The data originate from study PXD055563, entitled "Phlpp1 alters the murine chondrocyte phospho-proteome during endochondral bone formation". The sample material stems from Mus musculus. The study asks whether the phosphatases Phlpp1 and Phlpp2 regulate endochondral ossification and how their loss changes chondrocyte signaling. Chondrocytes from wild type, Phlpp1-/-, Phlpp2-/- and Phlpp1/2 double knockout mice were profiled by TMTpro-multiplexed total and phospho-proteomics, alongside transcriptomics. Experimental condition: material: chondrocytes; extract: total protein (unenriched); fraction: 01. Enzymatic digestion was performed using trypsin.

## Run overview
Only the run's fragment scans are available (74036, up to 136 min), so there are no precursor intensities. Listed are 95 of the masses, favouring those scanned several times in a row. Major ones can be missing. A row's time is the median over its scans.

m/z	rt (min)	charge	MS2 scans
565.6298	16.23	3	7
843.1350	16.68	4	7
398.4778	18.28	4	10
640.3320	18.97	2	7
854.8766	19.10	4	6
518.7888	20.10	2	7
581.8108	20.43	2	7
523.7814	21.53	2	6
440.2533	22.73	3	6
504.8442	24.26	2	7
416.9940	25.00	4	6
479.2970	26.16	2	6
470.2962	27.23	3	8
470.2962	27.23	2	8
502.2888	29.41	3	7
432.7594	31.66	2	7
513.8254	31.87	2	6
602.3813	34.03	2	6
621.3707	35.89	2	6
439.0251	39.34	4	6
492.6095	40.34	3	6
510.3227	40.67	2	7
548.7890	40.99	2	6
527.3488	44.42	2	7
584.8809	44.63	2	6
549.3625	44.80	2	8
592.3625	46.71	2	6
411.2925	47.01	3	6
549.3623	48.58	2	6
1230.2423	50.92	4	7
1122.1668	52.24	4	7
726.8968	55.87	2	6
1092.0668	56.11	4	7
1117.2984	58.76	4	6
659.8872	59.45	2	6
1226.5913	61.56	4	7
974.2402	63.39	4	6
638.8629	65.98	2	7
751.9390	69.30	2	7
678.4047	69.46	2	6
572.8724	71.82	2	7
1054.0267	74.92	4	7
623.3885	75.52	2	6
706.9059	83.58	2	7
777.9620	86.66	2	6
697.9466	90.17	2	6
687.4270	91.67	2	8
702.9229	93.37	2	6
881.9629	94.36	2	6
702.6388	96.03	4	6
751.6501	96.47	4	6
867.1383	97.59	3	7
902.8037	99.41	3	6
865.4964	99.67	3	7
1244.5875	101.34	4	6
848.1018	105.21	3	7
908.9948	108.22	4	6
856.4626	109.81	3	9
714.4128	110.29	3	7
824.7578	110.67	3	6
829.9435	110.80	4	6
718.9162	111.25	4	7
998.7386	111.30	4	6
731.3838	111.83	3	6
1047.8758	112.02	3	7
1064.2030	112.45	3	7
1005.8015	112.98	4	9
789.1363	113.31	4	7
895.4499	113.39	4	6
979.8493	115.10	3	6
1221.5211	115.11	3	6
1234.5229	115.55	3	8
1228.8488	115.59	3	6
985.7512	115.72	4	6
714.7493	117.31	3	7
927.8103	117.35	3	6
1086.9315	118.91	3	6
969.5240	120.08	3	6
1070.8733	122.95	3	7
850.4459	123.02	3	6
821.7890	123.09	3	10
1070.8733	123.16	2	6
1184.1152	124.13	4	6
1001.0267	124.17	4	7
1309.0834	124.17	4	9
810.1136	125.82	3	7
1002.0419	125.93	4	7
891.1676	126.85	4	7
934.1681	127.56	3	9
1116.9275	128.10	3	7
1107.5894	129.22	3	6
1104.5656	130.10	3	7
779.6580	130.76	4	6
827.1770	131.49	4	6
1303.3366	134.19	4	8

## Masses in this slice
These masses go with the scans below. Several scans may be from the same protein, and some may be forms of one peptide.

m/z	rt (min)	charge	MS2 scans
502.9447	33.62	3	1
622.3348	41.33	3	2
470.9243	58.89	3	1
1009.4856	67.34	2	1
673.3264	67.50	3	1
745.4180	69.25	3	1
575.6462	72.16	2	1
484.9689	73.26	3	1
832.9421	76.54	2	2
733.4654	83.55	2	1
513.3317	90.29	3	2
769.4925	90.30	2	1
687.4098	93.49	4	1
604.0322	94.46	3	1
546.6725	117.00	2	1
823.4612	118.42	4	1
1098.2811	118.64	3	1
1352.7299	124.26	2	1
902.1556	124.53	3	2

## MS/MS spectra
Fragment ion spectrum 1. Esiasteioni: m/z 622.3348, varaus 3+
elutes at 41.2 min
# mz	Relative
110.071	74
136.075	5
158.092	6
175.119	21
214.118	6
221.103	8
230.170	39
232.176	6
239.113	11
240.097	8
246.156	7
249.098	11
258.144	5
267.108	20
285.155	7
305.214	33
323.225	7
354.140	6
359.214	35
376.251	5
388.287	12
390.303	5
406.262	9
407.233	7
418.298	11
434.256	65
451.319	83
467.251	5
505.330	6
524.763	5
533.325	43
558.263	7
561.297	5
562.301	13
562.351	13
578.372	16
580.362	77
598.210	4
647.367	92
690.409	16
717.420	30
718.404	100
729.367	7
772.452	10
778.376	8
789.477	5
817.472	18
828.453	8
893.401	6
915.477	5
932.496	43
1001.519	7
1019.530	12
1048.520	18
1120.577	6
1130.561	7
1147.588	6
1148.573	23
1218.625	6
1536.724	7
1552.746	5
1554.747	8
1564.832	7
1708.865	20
Fragment assignments: 451.319 (y1 +K[+304.2071]), 580.362 (y2 +E), 717.420 (y3 +H), 359.214 (y3++), 467.251 (y5++ +SE), 1048.520 (y6 +D), 524.763 (y6++), 1147.588 (y7 +V), 1218.625 (y8 +A), 434.256 (b1 +[+304.2071]-E), 533.325 (b2 +V), 647.367 (b3 +N), 718.404 (b4 +A), 817.472 (b5 +V), 932.496 (b6 +D), 1019.530 (b7 +S), 1148.573 (b8 +E), 562.351 (y2-H2O), 828.453 (y4-H2O), 915.477 (b6-NH3), 1001.519 (b7-H2O), 1130.561 (b8-H2O), 406.262 (a1), 505.330 (a2), 690.409 (a4), 789.477 (a5), 1120.577 (a8), 214.118 (internal VN), 239.113 (internal EH-CO), 249.098 (internal EH-H2O), 267.108 (internal EH), 285.155 (internal VNA), 354.140 (internal SEH), 110.071 (immonium H), 305.214 (intact tag)
Peptide call: [+304.2071]-EVNAVDSEHEK[+304.2071], 99%
Source protein: Insulin-degrading enzyme (Ide, Q9JHR7)

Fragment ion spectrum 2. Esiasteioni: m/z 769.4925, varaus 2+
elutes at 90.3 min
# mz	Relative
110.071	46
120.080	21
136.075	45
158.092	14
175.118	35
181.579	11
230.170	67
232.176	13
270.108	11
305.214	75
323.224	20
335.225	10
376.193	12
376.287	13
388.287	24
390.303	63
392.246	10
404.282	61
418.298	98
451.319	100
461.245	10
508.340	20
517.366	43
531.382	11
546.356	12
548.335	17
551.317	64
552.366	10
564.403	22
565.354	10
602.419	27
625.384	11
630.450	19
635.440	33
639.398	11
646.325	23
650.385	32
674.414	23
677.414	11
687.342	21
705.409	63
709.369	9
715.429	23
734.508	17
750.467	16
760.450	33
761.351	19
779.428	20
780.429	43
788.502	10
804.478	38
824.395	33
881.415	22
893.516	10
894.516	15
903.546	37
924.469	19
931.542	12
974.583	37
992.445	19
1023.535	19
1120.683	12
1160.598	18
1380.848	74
Fragment assignments: 451.319 (y1 +K[+304.2071]), 564.403 (y2 +L), 635.440 (y3 +A), 734.508 (y4 +V), 1120.683 (y8), 418.298 (b1 +[+304.2071]-L), 705.409 (b4 +TGE), 804.478 (b5 +V), 903.546 (b6 +V), 974.583 (b7 +A), 390.303 (a1), 677.414 (a4), 305.214 (intact tag)
Peptide call: [+304.2071]-LTGEVVALK[+304.2071], 99%
Source protein: Cyclin-dependent kinase 2 (Cdk2, P97377)
Further peaks fit a co-eluting peptide: [+304.2071]-VM[+15.9949]VELLGSYTEDNASQAR (3+, m/z 768.39): 175.118 (y1), 461.245 (y4), 551.317 (b2), 646.325 (y6), 650.385 (b3), 761.351 (y7), 779.428 (b4)

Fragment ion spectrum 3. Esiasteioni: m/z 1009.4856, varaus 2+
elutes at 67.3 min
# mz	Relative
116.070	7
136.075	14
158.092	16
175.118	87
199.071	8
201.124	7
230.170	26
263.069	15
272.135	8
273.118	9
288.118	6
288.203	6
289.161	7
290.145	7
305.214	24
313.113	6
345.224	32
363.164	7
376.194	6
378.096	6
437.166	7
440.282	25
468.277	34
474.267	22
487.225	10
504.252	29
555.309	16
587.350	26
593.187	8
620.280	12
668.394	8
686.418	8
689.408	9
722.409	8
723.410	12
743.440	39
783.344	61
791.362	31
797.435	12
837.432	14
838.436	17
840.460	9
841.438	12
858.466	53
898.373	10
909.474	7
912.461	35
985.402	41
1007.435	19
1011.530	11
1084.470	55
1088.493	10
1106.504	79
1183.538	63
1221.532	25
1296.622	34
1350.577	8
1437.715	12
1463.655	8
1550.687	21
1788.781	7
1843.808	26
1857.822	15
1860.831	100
Fragment assignments: 175.118 (y1 +R), 289.161 (y2 +N), 376.194 (y3 +S), 504.252 (y4 +Q), 791.362 (y7 +ASE), 1007.435 (y9 +SE), 1106.504 (y10 +V), 1221.532 (y11 +D), 1350.577 (y12 +E), 1463.655 (y13 +L), 1550.687 (y14 +S), 468.277 (b1 +[+304.2071]-Y), 555.309 (b2 +S), 668.394 (b3 +L), 797.435 (b4 +E), 912.461 (b5 +D), 1011.530 (b6 +V), 158.092 (y1-NH3), 272.135 (y2-NH3), 487.225 (y4-NH3), 1088.493 (y10-H2O), 440.282 (a1), 288.118 (internal SEA), 136.075 (immonium Y), 305.214 (intact tag)
Peptide call: [+304.2071]-YSLEDVSEASEQSNR, 99%
Source protein: U5 small nuclear ribonucleoprotein TSSC4 (Tssc4, Q9JHE7)

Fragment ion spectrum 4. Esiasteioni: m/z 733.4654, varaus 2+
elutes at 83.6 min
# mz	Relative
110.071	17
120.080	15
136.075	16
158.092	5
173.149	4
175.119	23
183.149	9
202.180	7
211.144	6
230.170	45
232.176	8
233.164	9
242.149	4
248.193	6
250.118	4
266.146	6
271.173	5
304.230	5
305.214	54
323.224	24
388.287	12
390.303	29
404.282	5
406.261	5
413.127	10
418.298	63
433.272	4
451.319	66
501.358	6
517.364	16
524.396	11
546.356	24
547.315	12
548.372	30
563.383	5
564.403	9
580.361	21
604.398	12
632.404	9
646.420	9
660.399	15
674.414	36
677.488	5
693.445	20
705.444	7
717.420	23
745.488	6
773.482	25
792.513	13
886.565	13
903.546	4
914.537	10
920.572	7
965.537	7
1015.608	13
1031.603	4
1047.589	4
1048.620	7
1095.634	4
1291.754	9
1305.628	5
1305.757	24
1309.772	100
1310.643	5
Fragment assignments: 451.319 (y1 +K[+304.2071]), 580.361 (y2 +E), 693.445 (y3 +L), 792.513 (y4 +V), 920.572 (y5 +Q), 418.298 (b1 +[+304.2071]-L), 546.356 (b2 +Q), 674.414 (b3 +Q), 773.482 (b4 +V), 886.565 (b5 +L), 1015.608 (b6 +E), 903.546 (y5-NH3), 1031.603 (y6-NH3), 390.303 (a1), 646.420 (a3), 745.488 (a4), 305.214 (intact tag)
Peptide call: [+304.2071]-LQQVLEK[+304.2071], 99%
Source protein: Saccharopine dehydrogenase-like oxidoreductase (Sccpdh, Q8R127)

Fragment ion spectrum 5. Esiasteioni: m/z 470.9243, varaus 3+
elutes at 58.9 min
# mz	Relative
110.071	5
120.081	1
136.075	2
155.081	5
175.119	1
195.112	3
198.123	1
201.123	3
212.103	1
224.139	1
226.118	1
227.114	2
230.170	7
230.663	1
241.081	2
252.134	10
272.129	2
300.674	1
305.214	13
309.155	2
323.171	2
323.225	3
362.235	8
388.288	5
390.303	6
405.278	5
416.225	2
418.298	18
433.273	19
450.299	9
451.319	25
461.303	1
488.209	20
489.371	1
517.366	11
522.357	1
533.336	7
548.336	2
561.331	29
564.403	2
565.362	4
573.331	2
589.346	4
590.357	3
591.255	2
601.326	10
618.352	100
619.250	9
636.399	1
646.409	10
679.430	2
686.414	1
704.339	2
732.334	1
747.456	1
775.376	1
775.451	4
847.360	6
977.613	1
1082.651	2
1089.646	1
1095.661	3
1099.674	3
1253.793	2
Fragment assignments: 451.319 (y1 +K[+304.2071]), 564.403 (y2 +I), 679.430 (y3 +D), 488.209 (b4), 619.250 (b5 +M), 732.334 (b6 +I), 847.360 (b7 +D), 227.114 (b2-NH3), 591.255 (a5), 704.339 (a6), 305.214 (intact tag)
Peptide call: SREDMIDIK[+304.2071], 99%
Source protein: Ras-related protein Rab-6A (Rab6a, P35279)

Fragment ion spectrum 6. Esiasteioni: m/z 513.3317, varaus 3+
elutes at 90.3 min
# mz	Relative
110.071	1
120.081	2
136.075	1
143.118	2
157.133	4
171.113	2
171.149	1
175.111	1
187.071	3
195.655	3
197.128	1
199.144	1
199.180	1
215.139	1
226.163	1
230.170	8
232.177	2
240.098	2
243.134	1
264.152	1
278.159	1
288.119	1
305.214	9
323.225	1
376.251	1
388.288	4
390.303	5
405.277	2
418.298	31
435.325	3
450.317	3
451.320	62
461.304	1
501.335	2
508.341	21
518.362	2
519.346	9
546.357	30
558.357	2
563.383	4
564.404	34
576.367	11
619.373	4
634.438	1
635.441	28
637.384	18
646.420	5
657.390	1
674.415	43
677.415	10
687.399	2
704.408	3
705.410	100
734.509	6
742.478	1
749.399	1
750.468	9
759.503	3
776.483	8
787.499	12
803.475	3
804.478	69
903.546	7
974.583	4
The same neutral mass as scan 2, in a different charge state and at about the same time. Shared peaks include that scan's b4, b5, b6, b7, y1, y2, y3 and y4.
Fragment assignments: 451.320 (y1 +K[+304.2071]), 226.163 (y1++), 564.404 (y2 +L), 635.441 (y3 +A), 734.509 (y4 +V), 418.298 (b1 +[+304.2071]-L), 519.346 (b2 +T), 576.367 (b3 +G), 705.410 (b4 +E), 804.478 (b5 +V), 903.546 (b6 +V), 974.583 (b7 +A), 501.335 (b2-H2O), 558.357 (b3-H2O), 687.399 (b4-H2O), 390.303 (a1), 677.415 (a4), 776.483 (a5), 143.118 (internal VA-CO), 171.113 (internal VA), 171.149 (internal VV-CO), 187.071 (internal GE), 199.144 (internal VV), 288.119 (internal TGE), 305.214 (intact tag)
Peptide call: [+304.2071]-LTGEVVALK[+304.2071], 99%
Source protein: Cyclin-dependent kinase 2 (Cdk2, P97377)

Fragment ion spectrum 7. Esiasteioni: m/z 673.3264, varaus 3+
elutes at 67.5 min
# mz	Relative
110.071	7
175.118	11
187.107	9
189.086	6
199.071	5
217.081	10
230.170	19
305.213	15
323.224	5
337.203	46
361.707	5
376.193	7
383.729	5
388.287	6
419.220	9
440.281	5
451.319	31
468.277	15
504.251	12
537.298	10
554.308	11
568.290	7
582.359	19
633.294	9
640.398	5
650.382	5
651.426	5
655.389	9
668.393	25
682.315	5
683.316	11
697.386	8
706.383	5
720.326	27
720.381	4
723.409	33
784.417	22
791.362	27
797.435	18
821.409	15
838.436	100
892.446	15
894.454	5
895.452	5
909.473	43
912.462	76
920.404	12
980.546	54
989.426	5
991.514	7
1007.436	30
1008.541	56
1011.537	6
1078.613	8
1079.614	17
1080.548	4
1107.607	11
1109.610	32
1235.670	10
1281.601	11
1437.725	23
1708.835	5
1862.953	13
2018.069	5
The same neutral mass as scan 3, at another charge and at about the same time. Recurring here: that scan's b4, b5, b6, y1, y3, y4, y7 and y9.
Fragment assignments: 175.118 (y1 +R), 376.193 (y3 +SN), 504.251 (y4 +Q), 633.294 (y5 +E), 720.326 (y6 +S), 791.362 (y7 +A), 920.404 (y8 +E), 1007.436 (y9 +S), 468.277 (b1 +[+304.2071]-Y), 668.393 (b3 +SL), 797.435 (b4 +E), 912.462 (b5 +D), 1011.537 (b6 +V), 989.426 (y9-H2O), 537.298 (b2-H2O), 650.382 (b3-H2O), 894.454 (b5-H2O), 1080.548 (b7-H2O), 440.281 (a1), 640.398 (a3), 305.213 (intact tag), 895.452 (b5-H2O M+1)
Peptide call: [+304.2071]-YSLEDVSEASEQSNR, 99%
Source protein: U5 small nuclear ribonucleoprotein TSSC4 (Tssc4, Q9JHE7)
Further peaks fit a co-eluting peptide: [+304.2071]-RFDDAVVQSDMK[+304.2071] (3+, m/z 673.70): 451.319 (y1), 582.359 (y2), 697.386 (y3), 723.409 (b3), 784.417 (y4), 838.436 (b4), 909.473 (b5), 1008.541 (b6), 1107.607 (b7), 1235.670 (b8), 1437.725 (b10)

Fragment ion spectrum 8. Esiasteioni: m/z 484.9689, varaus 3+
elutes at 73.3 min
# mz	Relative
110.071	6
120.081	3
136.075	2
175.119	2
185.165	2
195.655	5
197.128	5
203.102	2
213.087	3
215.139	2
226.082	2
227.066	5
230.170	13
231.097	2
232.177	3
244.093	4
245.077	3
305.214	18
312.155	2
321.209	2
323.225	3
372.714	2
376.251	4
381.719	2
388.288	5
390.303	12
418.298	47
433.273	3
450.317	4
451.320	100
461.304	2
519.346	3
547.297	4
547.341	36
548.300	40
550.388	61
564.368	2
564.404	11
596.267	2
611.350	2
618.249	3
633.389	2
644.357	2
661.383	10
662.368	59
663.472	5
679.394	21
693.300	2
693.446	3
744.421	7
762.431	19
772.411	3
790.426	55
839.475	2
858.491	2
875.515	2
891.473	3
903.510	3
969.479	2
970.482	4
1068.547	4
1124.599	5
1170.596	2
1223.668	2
Fragment assignments: 451.320 (y1 +K[+304.2071]), 550.388 (y2 +V), 663.472 (y3 +I), 418.298 (b1 +[+304.2071]-I), 547.341 (b2 +E), 662.368 (b3 +D), 790.426 (b4 +Q), 903.510 (b5 +I), 644.357 (b3-H2O), 772.411 (b4-H2O), 390.303 (a1), 519.346 (a2), 762.431 (a4), 875.515 (a5), 227.066 (internal ED-H2O), 244.093 (internal DQ), 245.077 (internal ED), 305.214 (intact tag)
Peptide call: [+304.2071]-IEDQIVK[+304.2071], 90%
Source protein: Insulin-degrading enzyme (Ide, Q9JHR7)

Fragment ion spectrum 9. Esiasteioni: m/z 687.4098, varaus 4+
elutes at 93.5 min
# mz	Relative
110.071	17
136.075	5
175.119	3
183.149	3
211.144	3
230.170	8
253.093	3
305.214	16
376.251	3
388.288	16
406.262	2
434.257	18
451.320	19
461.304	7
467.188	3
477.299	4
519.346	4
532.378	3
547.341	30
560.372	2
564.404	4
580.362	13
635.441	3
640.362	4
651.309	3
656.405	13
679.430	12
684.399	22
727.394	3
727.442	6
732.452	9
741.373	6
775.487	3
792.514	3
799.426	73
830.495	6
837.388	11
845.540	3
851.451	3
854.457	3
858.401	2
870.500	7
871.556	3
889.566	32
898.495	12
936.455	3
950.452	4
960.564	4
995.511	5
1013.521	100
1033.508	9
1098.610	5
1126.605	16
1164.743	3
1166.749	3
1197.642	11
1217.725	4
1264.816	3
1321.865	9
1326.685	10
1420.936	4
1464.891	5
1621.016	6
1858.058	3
Fragment assignments: 451.320 (y1 +K[+304.2071]), 580.362 (y2 +E), 679.430 (y3 +V), 792.514 (y4 +L), 889.566 (y5 +P), 1321.865 (y6 +K[+304.2071]), 1420.936 (y7 +V), 775.487 (y8++ +E), 1621.016 (y9 +A), 434.257 (b1 +[+304.2071]-E), 547.341 (b2 +L), 684.399 (b3 +H), 799.426 (b4 +D), 898.495 (b5 +V), 1013.521 (b6 +D), 1126.605 (b7 +L), 1197.642 (b8 +A), 1326.685 (b9 +E), 1858.058 (b11 +VK[+304.2071]), 871.556 (y5-H2O), 995.511 (b6-H2O), 406.262 (a1), 519.346 (a2), 656.405 (a3), 870.500 (a5), 1098.610 (a7), 183.149 (internal PL-CO), 211.144 (internal PL), 253.093 (internal HD), 467.188 (internal HDVD), 532.378 (internal VK[+304.2071]), 732.452 (internal AEVK[+304.2071]), 110.071 (immonium H), 305.214 (intact tag)
Peptide call: [+304.2071]-ELHDVDLAEVK[+304.2071]PLVEK[+304.2071], 99%
Source protein: Protein NDRG1 (Ndrg1, Q62433)

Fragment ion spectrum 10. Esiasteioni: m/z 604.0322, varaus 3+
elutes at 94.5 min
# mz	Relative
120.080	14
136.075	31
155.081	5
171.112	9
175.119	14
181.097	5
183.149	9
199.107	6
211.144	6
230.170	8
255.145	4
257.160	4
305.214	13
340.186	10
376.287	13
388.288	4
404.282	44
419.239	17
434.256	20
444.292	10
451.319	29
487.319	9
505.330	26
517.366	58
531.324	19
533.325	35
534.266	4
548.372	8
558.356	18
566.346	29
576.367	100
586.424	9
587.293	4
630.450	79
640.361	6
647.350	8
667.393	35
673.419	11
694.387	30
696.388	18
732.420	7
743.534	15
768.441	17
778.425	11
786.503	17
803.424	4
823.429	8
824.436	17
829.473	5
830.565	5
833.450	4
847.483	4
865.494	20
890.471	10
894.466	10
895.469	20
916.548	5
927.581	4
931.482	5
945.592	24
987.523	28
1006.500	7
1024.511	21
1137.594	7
Fragment assignments: 451.319 (y1 +K[+304.2071]), 566.346 (y2 +D), 667.393 (y3 +T), 768.441 (y4 +T), 865.494 (y5 +P), 404.282 (b1 +[+304.2071]-V), 517.366 (b2 +L), 630.450 (b3 +L), 743.534 (b4 +I), 830.565 (b5 +S), 945.592 (b6 +D), 847.483 (y5-H2O), 927.581 (b6-H2O), 376.287 (a1), 305.214 (intact tag)
Peptide call: [+304.2071]-VLLISDPTTDK[+304.2071], 99%
Source protein: Insulin-degrading enzyme (Ide, Q9JHR7)
Further peaks fit a co-eluting peptide: [+304.2071]-VTAPLEAEYSGLVR (3+, m/z 603.67): 175.119 (y1), 444.292 (y4), 505.330 (b2), 531.324 (y5), 576.367 (b3), 673.419 (b4), 694.387 (y6), 786.503 (b5), 823.429 (y7), 894.466 (y8)

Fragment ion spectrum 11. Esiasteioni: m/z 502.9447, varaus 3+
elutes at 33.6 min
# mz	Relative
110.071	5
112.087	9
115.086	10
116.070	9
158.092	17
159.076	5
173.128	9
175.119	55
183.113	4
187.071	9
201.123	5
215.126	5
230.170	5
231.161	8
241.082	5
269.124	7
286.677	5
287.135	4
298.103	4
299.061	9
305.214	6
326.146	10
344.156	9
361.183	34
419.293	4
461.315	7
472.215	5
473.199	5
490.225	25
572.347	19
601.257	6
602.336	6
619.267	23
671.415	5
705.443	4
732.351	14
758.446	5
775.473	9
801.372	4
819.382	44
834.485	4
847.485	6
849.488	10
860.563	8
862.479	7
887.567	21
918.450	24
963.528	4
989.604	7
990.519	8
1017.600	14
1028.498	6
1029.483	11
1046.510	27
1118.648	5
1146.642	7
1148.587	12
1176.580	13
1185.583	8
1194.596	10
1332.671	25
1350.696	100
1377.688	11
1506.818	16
Fragment assignments: 175.119 (y1 +R), 361.183 (y3 +GE), 490.225 (y4 +E), 619.267 (y5 +E), 732.351 (y6 +I), 819.382 (y7 +S), 918.450 (y8 +V), 1046.510 (y9 +Q), 461.315 (b1 +[+304.2071]-R), 231.161 (b1++), 775.473 (b4 +QVS), 1017.600 (b6 +IE), 1146.642 (b7 +E), 602.336 (b8++ +G), 158.092 (y1-NH3), 287.135 (y2-NH3), 344.156 (y3-NH3), 472.215 (y4-H2O), 473.199 (y4-NH3), 601.257 (y5-H2O), 801.372 (y7-H2O), 1028.498 (y9-H2O), 1029.483 (y9-NH3), 572.347 (b2-NH3), 286.677 (b2-NH3++), 671.415 (b3-NH3), 758.446 (b4-NH3), 989.604 (a6), 1118.648 (a7), 1506.818 (precursor), 159.076 (internal EG-CO), 173.128 (internal SI-CO), 183.113 (internal SI-H2O), 187.071 (internal EG), 201.123 (internal SI), 112.087 (immonium R-NH3), 305.214 (intact tag)
Peptide call: [+304.2071]-RQVSIEEGER, 99%
Source protein: Ras-related protein Rab-6A (Rab6a, P35279)

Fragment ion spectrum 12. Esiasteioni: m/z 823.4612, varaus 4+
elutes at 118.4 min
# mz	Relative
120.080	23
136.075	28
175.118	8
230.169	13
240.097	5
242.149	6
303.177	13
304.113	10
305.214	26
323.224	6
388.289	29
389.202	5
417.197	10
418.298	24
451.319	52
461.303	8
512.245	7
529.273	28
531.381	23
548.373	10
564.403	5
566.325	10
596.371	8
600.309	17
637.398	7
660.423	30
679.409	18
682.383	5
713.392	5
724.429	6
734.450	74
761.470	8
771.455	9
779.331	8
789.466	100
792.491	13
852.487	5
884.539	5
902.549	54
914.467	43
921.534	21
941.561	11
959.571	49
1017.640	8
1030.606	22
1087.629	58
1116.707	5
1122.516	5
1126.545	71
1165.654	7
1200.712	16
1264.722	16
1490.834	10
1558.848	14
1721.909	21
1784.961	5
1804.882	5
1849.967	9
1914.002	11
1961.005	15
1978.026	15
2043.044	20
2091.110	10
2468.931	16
Fragment assignments: 175.118 (y1 +R), 303.177 (y2 +Q), 529.273 (y4 +PE), 600.309 (y5 +A), 713.392 (y6 +I), 914.467 (y8 +SN), 1126.545 (y10 +PD), 1558.848 (y11 +K[+304.2071]), 1721.909 (y12 +Y), 1849.967 (y13 +Q), 1978.026 (y14 +Q), 2091.110 (y15 +I), 418.298 (b1 +[+304.2071]-L), 531.381 (b2 +L), 660.423 (b3 +E), 789.466 (b4 +E), 902.549 (b5 +L), 959.571 (b6 +G), 1030.606 (b7 +A), 1087.629 (b8 +G), 1200.712 (b9 +L), 512.245 (y4-NH3), 1961.005 (y14-NH3), 771.455 (b4-H2O), 884.539 (b5-H2O), 941.561 (b6-H2O), 761.470 (a4), 242.149 (internal IQ), 596.371 (internal YK[+304.2071]), 724.429 (internal QYK[+304.2071]), 852.487 (internal QQYK[+304.2071]), 136.075 (immonium Y), 305.214 (intact tag)
Peptide call: [+304.2071]-LLEELGAGLIQQYK[+304.2071]PDSNIAPEQR, 99%
Source protein: HEAT repeat-containing protein 6 (Heatr6, Q6P1G0)

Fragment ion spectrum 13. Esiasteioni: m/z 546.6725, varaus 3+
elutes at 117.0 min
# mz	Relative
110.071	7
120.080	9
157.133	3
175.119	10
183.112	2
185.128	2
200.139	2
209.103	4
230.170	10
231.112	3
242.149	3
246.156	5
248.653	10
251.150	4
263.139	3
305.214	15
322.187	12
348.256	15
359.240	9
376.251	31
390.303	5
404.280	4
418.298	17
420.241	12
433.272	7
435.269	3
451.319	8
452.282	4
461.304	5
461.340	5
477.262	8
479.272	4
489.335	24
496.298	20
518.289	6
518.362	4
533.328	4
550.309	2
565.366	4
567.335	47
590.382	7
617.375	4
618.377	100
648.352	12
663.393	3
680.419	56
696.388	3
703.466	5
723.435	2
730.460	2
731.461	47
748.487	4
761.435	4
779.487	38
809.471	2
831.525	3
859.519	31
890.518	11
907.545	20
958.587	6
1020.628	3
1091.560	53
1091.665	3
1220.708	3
Fragment assignments: 175.119 (y1 +R), 246.156 (y2 +A), 359.240 (y3 +L), 496.298 (y4 +H), 248.653 (y4++), 567.335 (y5 +A), 680.419 (y6 +L), 779.487 (y7 +V), 907.545 (y8 +Q), 1020.628 (y9 +L), 1091.665 (y10 +A), 1220.708 (y11 +E), 418.298 (b1 +[+304.2071]-L), 618.377 (b3 +EA), 731.461 (b4 +L), 859.519 (b5 +Q), 958.587 (b6 +V), 479.272 (y4-NH3), 550.309 (y5-NH3), 663.393 (y6-NH3), 890.518 (y8-NH3), 390.303 (a1), 590.382 (a3), 703.466 (a4), 831.525 (a5), 157.133 (internal AL-CO), 185.128 (internal AL), 209.103 (internal AH), 242.149 (internal LQ), 251.150 (internal HL), 322.187 (internal LAH), 435.269 (internal LAHL), 110.071 (immonium H), 305.214 (intact tag)
Peptide call: [+304.2071]-LEALQVLAHLAR, 99%
Source protein: HEAT repeat-containing protein 6 (Heatr6, Q6P1G0)

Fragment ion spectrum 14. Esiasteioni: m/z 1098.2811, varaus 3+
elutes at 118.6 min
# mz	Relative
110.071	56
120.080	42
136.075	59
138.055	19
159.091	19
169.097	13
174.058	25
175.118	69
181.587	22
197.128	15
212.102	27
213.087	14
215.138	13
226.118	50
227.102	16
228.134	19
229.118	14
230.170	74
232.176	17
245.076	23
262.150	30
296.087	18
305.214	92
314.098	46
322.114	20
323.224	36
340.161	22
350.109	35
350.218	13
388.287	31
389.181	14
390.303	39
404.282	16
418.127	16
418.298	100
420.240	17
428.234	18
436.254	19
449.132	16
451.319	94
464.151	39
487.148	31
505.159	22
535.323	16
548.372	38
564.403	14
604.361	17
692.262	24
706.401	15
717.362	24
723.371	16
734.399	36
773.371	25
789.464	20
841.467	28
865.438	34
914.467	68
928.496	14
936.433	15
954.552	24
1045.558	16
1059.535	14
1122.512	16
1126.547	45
Fragment assignments: 175.118 (y1 +R), 914.467 (y8), 1126.547 (y10 +PD), 418.298 (b1 +[+304.2071]-L), 789.464 (b4 +LEE), 390.303 (a1), 136.075 (immonium Y), 305.214 (intact tag)
Peptide call: [+304.2071]-LLEELGAGLIQQYK[+304.2071]PDSNIAPEQR at M+2, 55%
Source protein: HEAT repeat-containing protein 6 (Heatr6, Q6P1G0), if the peptide is right

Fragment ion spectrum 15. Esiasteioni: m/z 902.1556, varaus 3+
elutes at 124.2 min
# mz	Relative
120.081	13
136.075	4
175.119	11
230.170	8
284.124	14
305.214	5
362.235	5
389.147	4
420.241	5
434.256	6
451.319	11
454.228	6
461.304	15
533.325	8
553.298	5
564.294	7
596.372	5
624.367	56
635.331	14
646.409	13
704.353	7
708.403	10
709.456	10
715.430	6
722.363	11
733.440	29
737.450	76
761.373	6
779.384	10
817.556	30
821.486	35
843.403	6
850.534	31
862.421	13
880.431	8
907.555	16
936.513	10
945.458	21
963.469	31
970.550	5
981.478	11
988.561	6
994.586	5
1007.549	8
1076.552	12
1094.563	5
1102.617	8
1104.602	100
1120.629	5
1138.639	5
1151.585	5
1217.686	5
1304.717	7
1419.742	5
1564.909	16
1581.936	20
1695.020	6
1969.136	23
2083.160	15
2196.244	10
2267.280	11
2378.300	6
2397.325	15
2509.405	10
Fragment assignments: 175.119 (y1 +R), 708.403 (y6), 821.486 (y7 +L), 936.513 (y8 +D), 1007.549 (y9 +A), 1104.602 (y10 +P), 1217.686 (y11 +I), 1304.717 (y12 +S), 1419.742 (y13 +D), 362.235 (b1 +[+304.2071]-G), 461.304 (b2 +V), 624.367 (b3 +Y), 737.450 (b4 +I), 850.534 (b5 +I), 907.555 (b6 +G), 994.586 (b7 +S), 1138.639 (b9 +SG), 1120.629 (b9-H2O), 596.372 (a3), 709.456 (a4), 284.124 (internal PAD), 454.228 (internal PADLG), 553.298 (internal PADLGV), 120.081 (immonium F), 136.075 (immonium Y), 305.214 (intact tag)
Peptide call: [+304.2071]-GVYIIGSSGFDSIPADLGVLYTR, 99%
Source protein: Saccharopine dehydrogenase-like oxidoreductase (Sccpdh, Q8R127)
Further peaks fit a co-eluting peptide: [+304.2071]-DGSASGTTLLEALDC[+57.0215]ILPPTRPTDK[+304.2071]PLR (4+, m/z 901.50): 564.294 (b3), 635.331 (b4), 722.363 (b5), 779.384 (b6), 817.556 (y4), 880.431 (b7), 981.478 (b8), 1094.563 (b9), 1581.936 (y11), 1695.020 (y12), 2083.160 (y15), 2196.244 (y16), 2267.280 (y17), 2509.405 (y19)

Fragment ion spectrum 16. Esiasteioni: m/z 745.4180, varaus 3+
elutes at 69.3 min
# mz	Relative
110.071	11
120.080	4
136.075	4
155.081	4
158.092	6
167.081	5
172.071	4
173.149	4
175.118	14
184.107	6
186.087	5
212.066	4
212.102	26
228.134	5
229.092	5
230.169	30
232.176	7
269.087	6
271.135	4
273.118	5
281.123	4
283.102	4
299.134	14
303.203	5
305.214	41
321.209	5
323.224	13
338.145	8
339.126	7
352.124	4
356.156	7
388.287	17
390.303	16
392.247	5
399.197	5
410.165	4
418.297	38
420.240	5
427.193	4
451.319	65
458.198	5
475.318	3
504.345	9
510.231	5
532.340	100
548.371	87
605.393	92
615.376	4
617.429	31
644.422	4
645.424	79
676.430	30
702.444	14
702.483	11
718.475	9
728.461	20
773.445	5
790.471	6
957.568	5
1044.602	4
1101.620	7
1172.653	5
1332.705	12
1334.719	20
Fragment assignments: 451.319 (y1 +K[+304.2071]), 548.371 (y2 +P), 605.393 (y3 +G), 303.203 (y3++), 676.430 (y4 +A), 790.471 (y5 +N), 418.297 (b1 +[+304.2071]-L), 532.340 (b2 +N), 645.424 (b3 +I), 957.568 (b6 +TPN), 1044.602 (b7 +S), 1101.620 (b8 +G), 1172.653 (b9 +A), 773.445 (y5-NH3), 728.461 (b4-H2O), 390.303 (a1), 504.345 (a2), 617.429 (a3), 155.081 (internal GP), 158.092 (internal NA-CO), 172.071 (internal GN), 184.107 (internal PN-CO), 186.087 (internal NA), 212.102 (internal PN), 228.134 (internal NI), 229.092 (internal NN), 273.118 (internal TGN), 281.123 (internal PNS-H2O), 299.134 (internal PNS), 356.156 (internal PNSG), 427.193 (internal PNSGA), 305.214 (intact tag)
Peptide call: [+304.2071]-LNITPNSGATGNNAGPK[+304.2071], 99%
Source protein: Protein NDRG1 (Ndrg1, Q62433)

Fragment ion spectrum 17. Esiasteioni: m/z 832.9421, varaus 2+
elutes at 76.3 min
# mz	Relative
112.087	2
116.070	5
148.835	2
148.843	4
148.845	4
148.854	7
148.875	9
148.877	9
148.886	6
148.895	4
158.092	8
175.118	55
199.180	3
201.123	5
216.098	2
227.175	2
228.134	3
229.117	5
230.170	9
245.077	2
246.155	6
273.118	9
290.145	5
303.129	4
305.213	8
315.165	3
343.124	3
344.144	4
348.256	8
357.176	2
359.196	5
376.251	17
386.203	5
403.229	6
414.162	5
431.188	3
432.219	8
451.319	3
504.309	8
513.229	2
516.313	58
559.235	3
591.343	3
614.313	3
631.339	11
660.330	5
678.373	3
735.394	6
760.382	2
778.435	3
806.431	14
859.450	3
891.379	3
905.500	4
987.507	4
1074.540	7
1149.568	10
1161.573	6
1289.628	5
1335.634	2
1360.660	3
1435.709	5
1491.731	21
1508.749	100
Fragment assignments: 175.118 (y1 +R), 290.145 (y2 +D), 403.229 (y3 +L), 516.313 (y4 +I), 631.339 (y5 +D), 760.382 (y6 +E), 859.450 (y7 +V), 987.507 (y9 +GA), 1074.540 (y10 +S), 1161.573 (y11 +S), 1289.628 (y12 +Q), 376.251 (b1 +[+304.2071]-A), 504.309 (b2 +Q), 591.343 (b3 +S), 678.373 (b4 +S), 735.394 (b5 +G), 806.431 (b6 +A), 905.500 (b7 +V), 1149.568 (b9 +ED), 158.092 (y1-NH3), 273.118 (y2-NH3), 386.203 (y3-NH3), 614.313 (y5-NH3), 348.256 (a1), 778.435 (a6), 199.180 (internal IL-CO), 201.123 (internal VE-CO), 216.098 (internal QS), 227.175 (internal IL), 228.134 (internal GAV), 229.117 (internal VE), 245.077 (internal ED), 303.129 (internal QSS), 315.165 (internal SGAV), 344.144 (internal VED), 357.176 (internal GAVE), 112.087 (immonium R-NH3), 305.213 (intact tag)
Peptide call: [+304.2071]-AQSSGAVEDILDR, 99%
Source protein: BET1-like protein (Bet1l, O35153)

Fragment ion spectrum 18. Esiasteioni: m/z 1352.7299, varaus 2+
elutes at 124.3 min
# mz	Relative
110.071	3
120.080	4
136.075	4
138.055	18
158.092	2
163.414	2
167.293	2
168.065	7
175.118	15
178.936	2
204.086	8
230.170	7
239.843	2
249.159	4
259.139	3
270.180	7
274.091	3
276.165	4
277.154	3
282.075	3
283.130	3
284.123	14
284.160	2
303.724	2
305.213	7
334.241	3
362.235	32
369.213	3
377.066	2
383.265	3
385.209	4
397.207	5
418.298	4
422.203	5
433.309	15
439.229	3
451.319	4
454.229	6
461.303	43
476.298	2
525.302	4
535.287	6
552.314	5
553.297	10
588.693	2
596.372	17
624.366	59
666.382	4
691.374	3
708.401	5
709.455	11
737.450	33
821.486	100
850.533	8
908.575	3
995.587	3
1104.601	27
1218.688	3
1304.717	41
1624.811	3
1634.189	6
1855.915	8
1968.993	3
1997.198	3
Same neutral mass as scan 15, in a different charge state and at about the same time. The peaks in common include scan 15's b3, b4, b5, y1, y6, y7, y10 and y12.
Fragment assignments: 175.118 (y1 +R), 276.165 (y2 +T), 439.229 (y3 +Y), 552.314 (y4 +L), 708.401 (y6 +GV), 821.486 (y7 +L), 1104.601 (y10 +PAD), 1304.717 (y12 +SI), 362.235 (b1 +[+304.2071]-G), 461.303 (b2 +V), 624.366 (b3 +Y), 737.450 (b4 +I), 850.533 (b5 +I), 158.092 (y1-NH3), 259.139 (y2-NH3), 422.203 (y3-NH3), 535.287 (y4-NH3), 691.374 (y6-NH3), 334.241 (a1), 433.309 (a2), 596.372 (a3), 709.455 (a4), 249.159 (internal YI-CO), 270.180 (internal LGV), 277.154 (internal YI), 284.123 (internal PAD), 369.213 (internal SIPA), 383.265 (internal LGVL), 385.209 (internal DLGV), 397.207 (internal IPAD), 454.229 (internal PADLG), 553.297 (internal PADLGV), 120.080 (immonium F), 136.075 (immonium Y), 305.213 (intact tag)
Peptide call: [+304.2071]-GVYIIGSSGFDSIPADLGVLYTR, 99%
Source protein: Saccharopine dehydrogenase-like oxidoreductase (Sccpdh, Q8R127)

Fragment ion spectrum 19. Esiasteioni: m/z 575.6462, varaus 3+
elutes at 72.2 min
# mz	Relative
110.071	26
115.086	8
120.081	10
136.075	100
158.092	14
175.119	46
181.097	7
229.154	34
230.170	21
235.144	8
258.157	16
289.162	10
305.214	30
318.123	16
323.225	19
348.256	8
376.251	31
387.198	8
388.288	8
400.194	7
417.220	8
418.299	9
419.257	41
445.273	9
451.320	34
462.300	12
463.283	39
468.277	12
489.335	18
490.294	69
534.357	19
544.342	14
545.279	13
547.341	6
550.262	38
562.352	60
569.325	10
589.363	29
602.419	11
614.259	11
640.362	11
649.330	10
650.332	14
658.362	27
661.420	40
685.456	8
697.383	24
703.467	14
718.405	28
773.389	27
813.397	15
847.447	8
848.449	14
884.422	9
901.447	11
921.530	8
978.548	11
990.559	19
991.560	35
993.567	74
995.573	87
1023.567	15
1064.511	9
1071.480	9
Fragment assignments: 175.119 (y1 +R), 289.162 (y3 +GG), 417.220 (y4 +Q), 545.279 (y5 +Q), 658.362 (y6 +L), 773.389 (y7 +D), 387.198 (y7++), 901.447 (y8 +Q), 1064.511 (y9 +Y), 376.251 (b1 +[+304.2071]-A), 463.283 (b2 +S), 562.352 (b3 +V), 661.420 (b4 +V), 158.092 (y1-NH3), 400.194 (y4-NH3), 884.422 (y8-NH3), 445.273 (b2-H2O), 544.342 (b3-H2O), 348.256 (a1), 534.357 (a3), 136.075 (immonium Y), 305.214 (intact tag)
Peptide call: [+304.2071]-ASVVYQDLQQGGR, 99%
Source protein: Lysophospholipase-like protein 1 (Lyplal1, Q3UFF7)
Further peaks fit a co-eluting peptide: [+304.2071]-NAVEEYVYEM[+15.9949]R (3+, m/z 574.95): 490.294 (b2), 589.363 (b3), 614.259 (y4), 718.405 (b4), 847.447 (b5)

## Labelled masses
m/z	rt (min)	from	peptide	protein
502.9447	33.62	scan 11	[+304.2071]-RQVSIEEGER	Rab6a
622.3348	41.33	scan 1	[+304.2071]-EVNAVDSEHEK[+304.2071]	Ide
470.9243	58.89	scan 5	SREDMIDIK[+304.2071]	Rab6a
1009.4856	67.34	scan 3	[+304.2071]-YSLEDVSEASEQSNR	Tssc4
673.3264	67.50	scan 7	[+304.2071]-YSLEDVSEASEQSNR	Tssc4
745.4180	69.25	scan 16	[+304.2071]-LNITPNSGATGNNAGPK[+304.2071]	Ndrg1
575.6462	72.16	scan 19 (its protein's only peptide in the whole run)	[+304.2071]-ASVVYQDLQQGGR	Lyplal1 (rests on one peptide)
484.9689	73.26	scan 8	[+304.2071]-IEDQIVK[+304.2071]	Ide
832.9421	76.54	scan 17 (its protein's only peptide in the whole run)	[+304.2071]-AQSSGAVEDILDR	Bet1l (rests on one peptide)
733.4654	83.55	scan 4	[+304.2071]-LQQVLEK[+304.2071]	Sccpdh
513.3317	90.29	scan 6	[+304.2071]-LTGEVVALK[+304.2071]	Cdk2
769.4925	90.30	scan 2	[+304.2071]-LTGEVVALK[+304.2071]	Cdk2
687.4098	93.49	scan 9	[+304.2071]-ELHDVDLAEVK[+304.2071]PLVEK[+304.2071]	Ndrg1
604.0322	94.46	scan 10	[+304.2071]-VLLISDPTTDK[+304.2071]	Ide
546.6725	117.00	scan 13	[+304.2071]-LEALQVLAHLAR	Heatr6
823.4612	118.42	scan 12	[+304.2071]-LLEELGAGLIQQYK[+304.2071]PDSNIAPEQR	Heatr6
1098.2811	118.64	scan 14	[+304.2071]-LLEELGAGLIQQYK[+304.2071]PDSNIAPEQR at M+2 (uncertain)	Heatr6, if the peptide is right
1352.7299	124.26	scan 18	[+304.2071]-GVYIIGSSGFDSIPADLGVLYTR	Sccpdh
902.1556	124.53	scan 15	[+304.2071]-GVYIIGSSGFDSIPADLGVLYTR	Sccpdh

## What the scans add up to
- Scans 1, 8 and 10: 3 peptides of Insulin-degrading enzyme (Ide, Q9JHR7). These scans cover residues 50-56, 75-85 and 182-192 of its 1019 residues.
- Scans 4, 15 and 18: 2 peptides of Saccharopine dehydrogenase-like oxidoreductase (Sccpdh, Q8R127). These scans cover residues 52-58 and 145-167 of its 429 residues.
- Scans 5 and 11: 2 peptides of Ras-related protein Rab-6A (Rab6a, P35279). These scans cover residues 134-143 and 184-192 of its 208 residues.
- Scans 9 and 16: 2 peptides of Protein NDRG1 (Ndrg1, Q62433). These scans cover residues 4-19 and 372-388 of its 394 residues.
- Scans 12 and 13: 2 peptides of HEAT repeat-containing protein 6 (Heatr6, Q6P1G0). These scans cover residues 692-703 and 738-761 of its 1184 residues. Scan 14 may belong here too.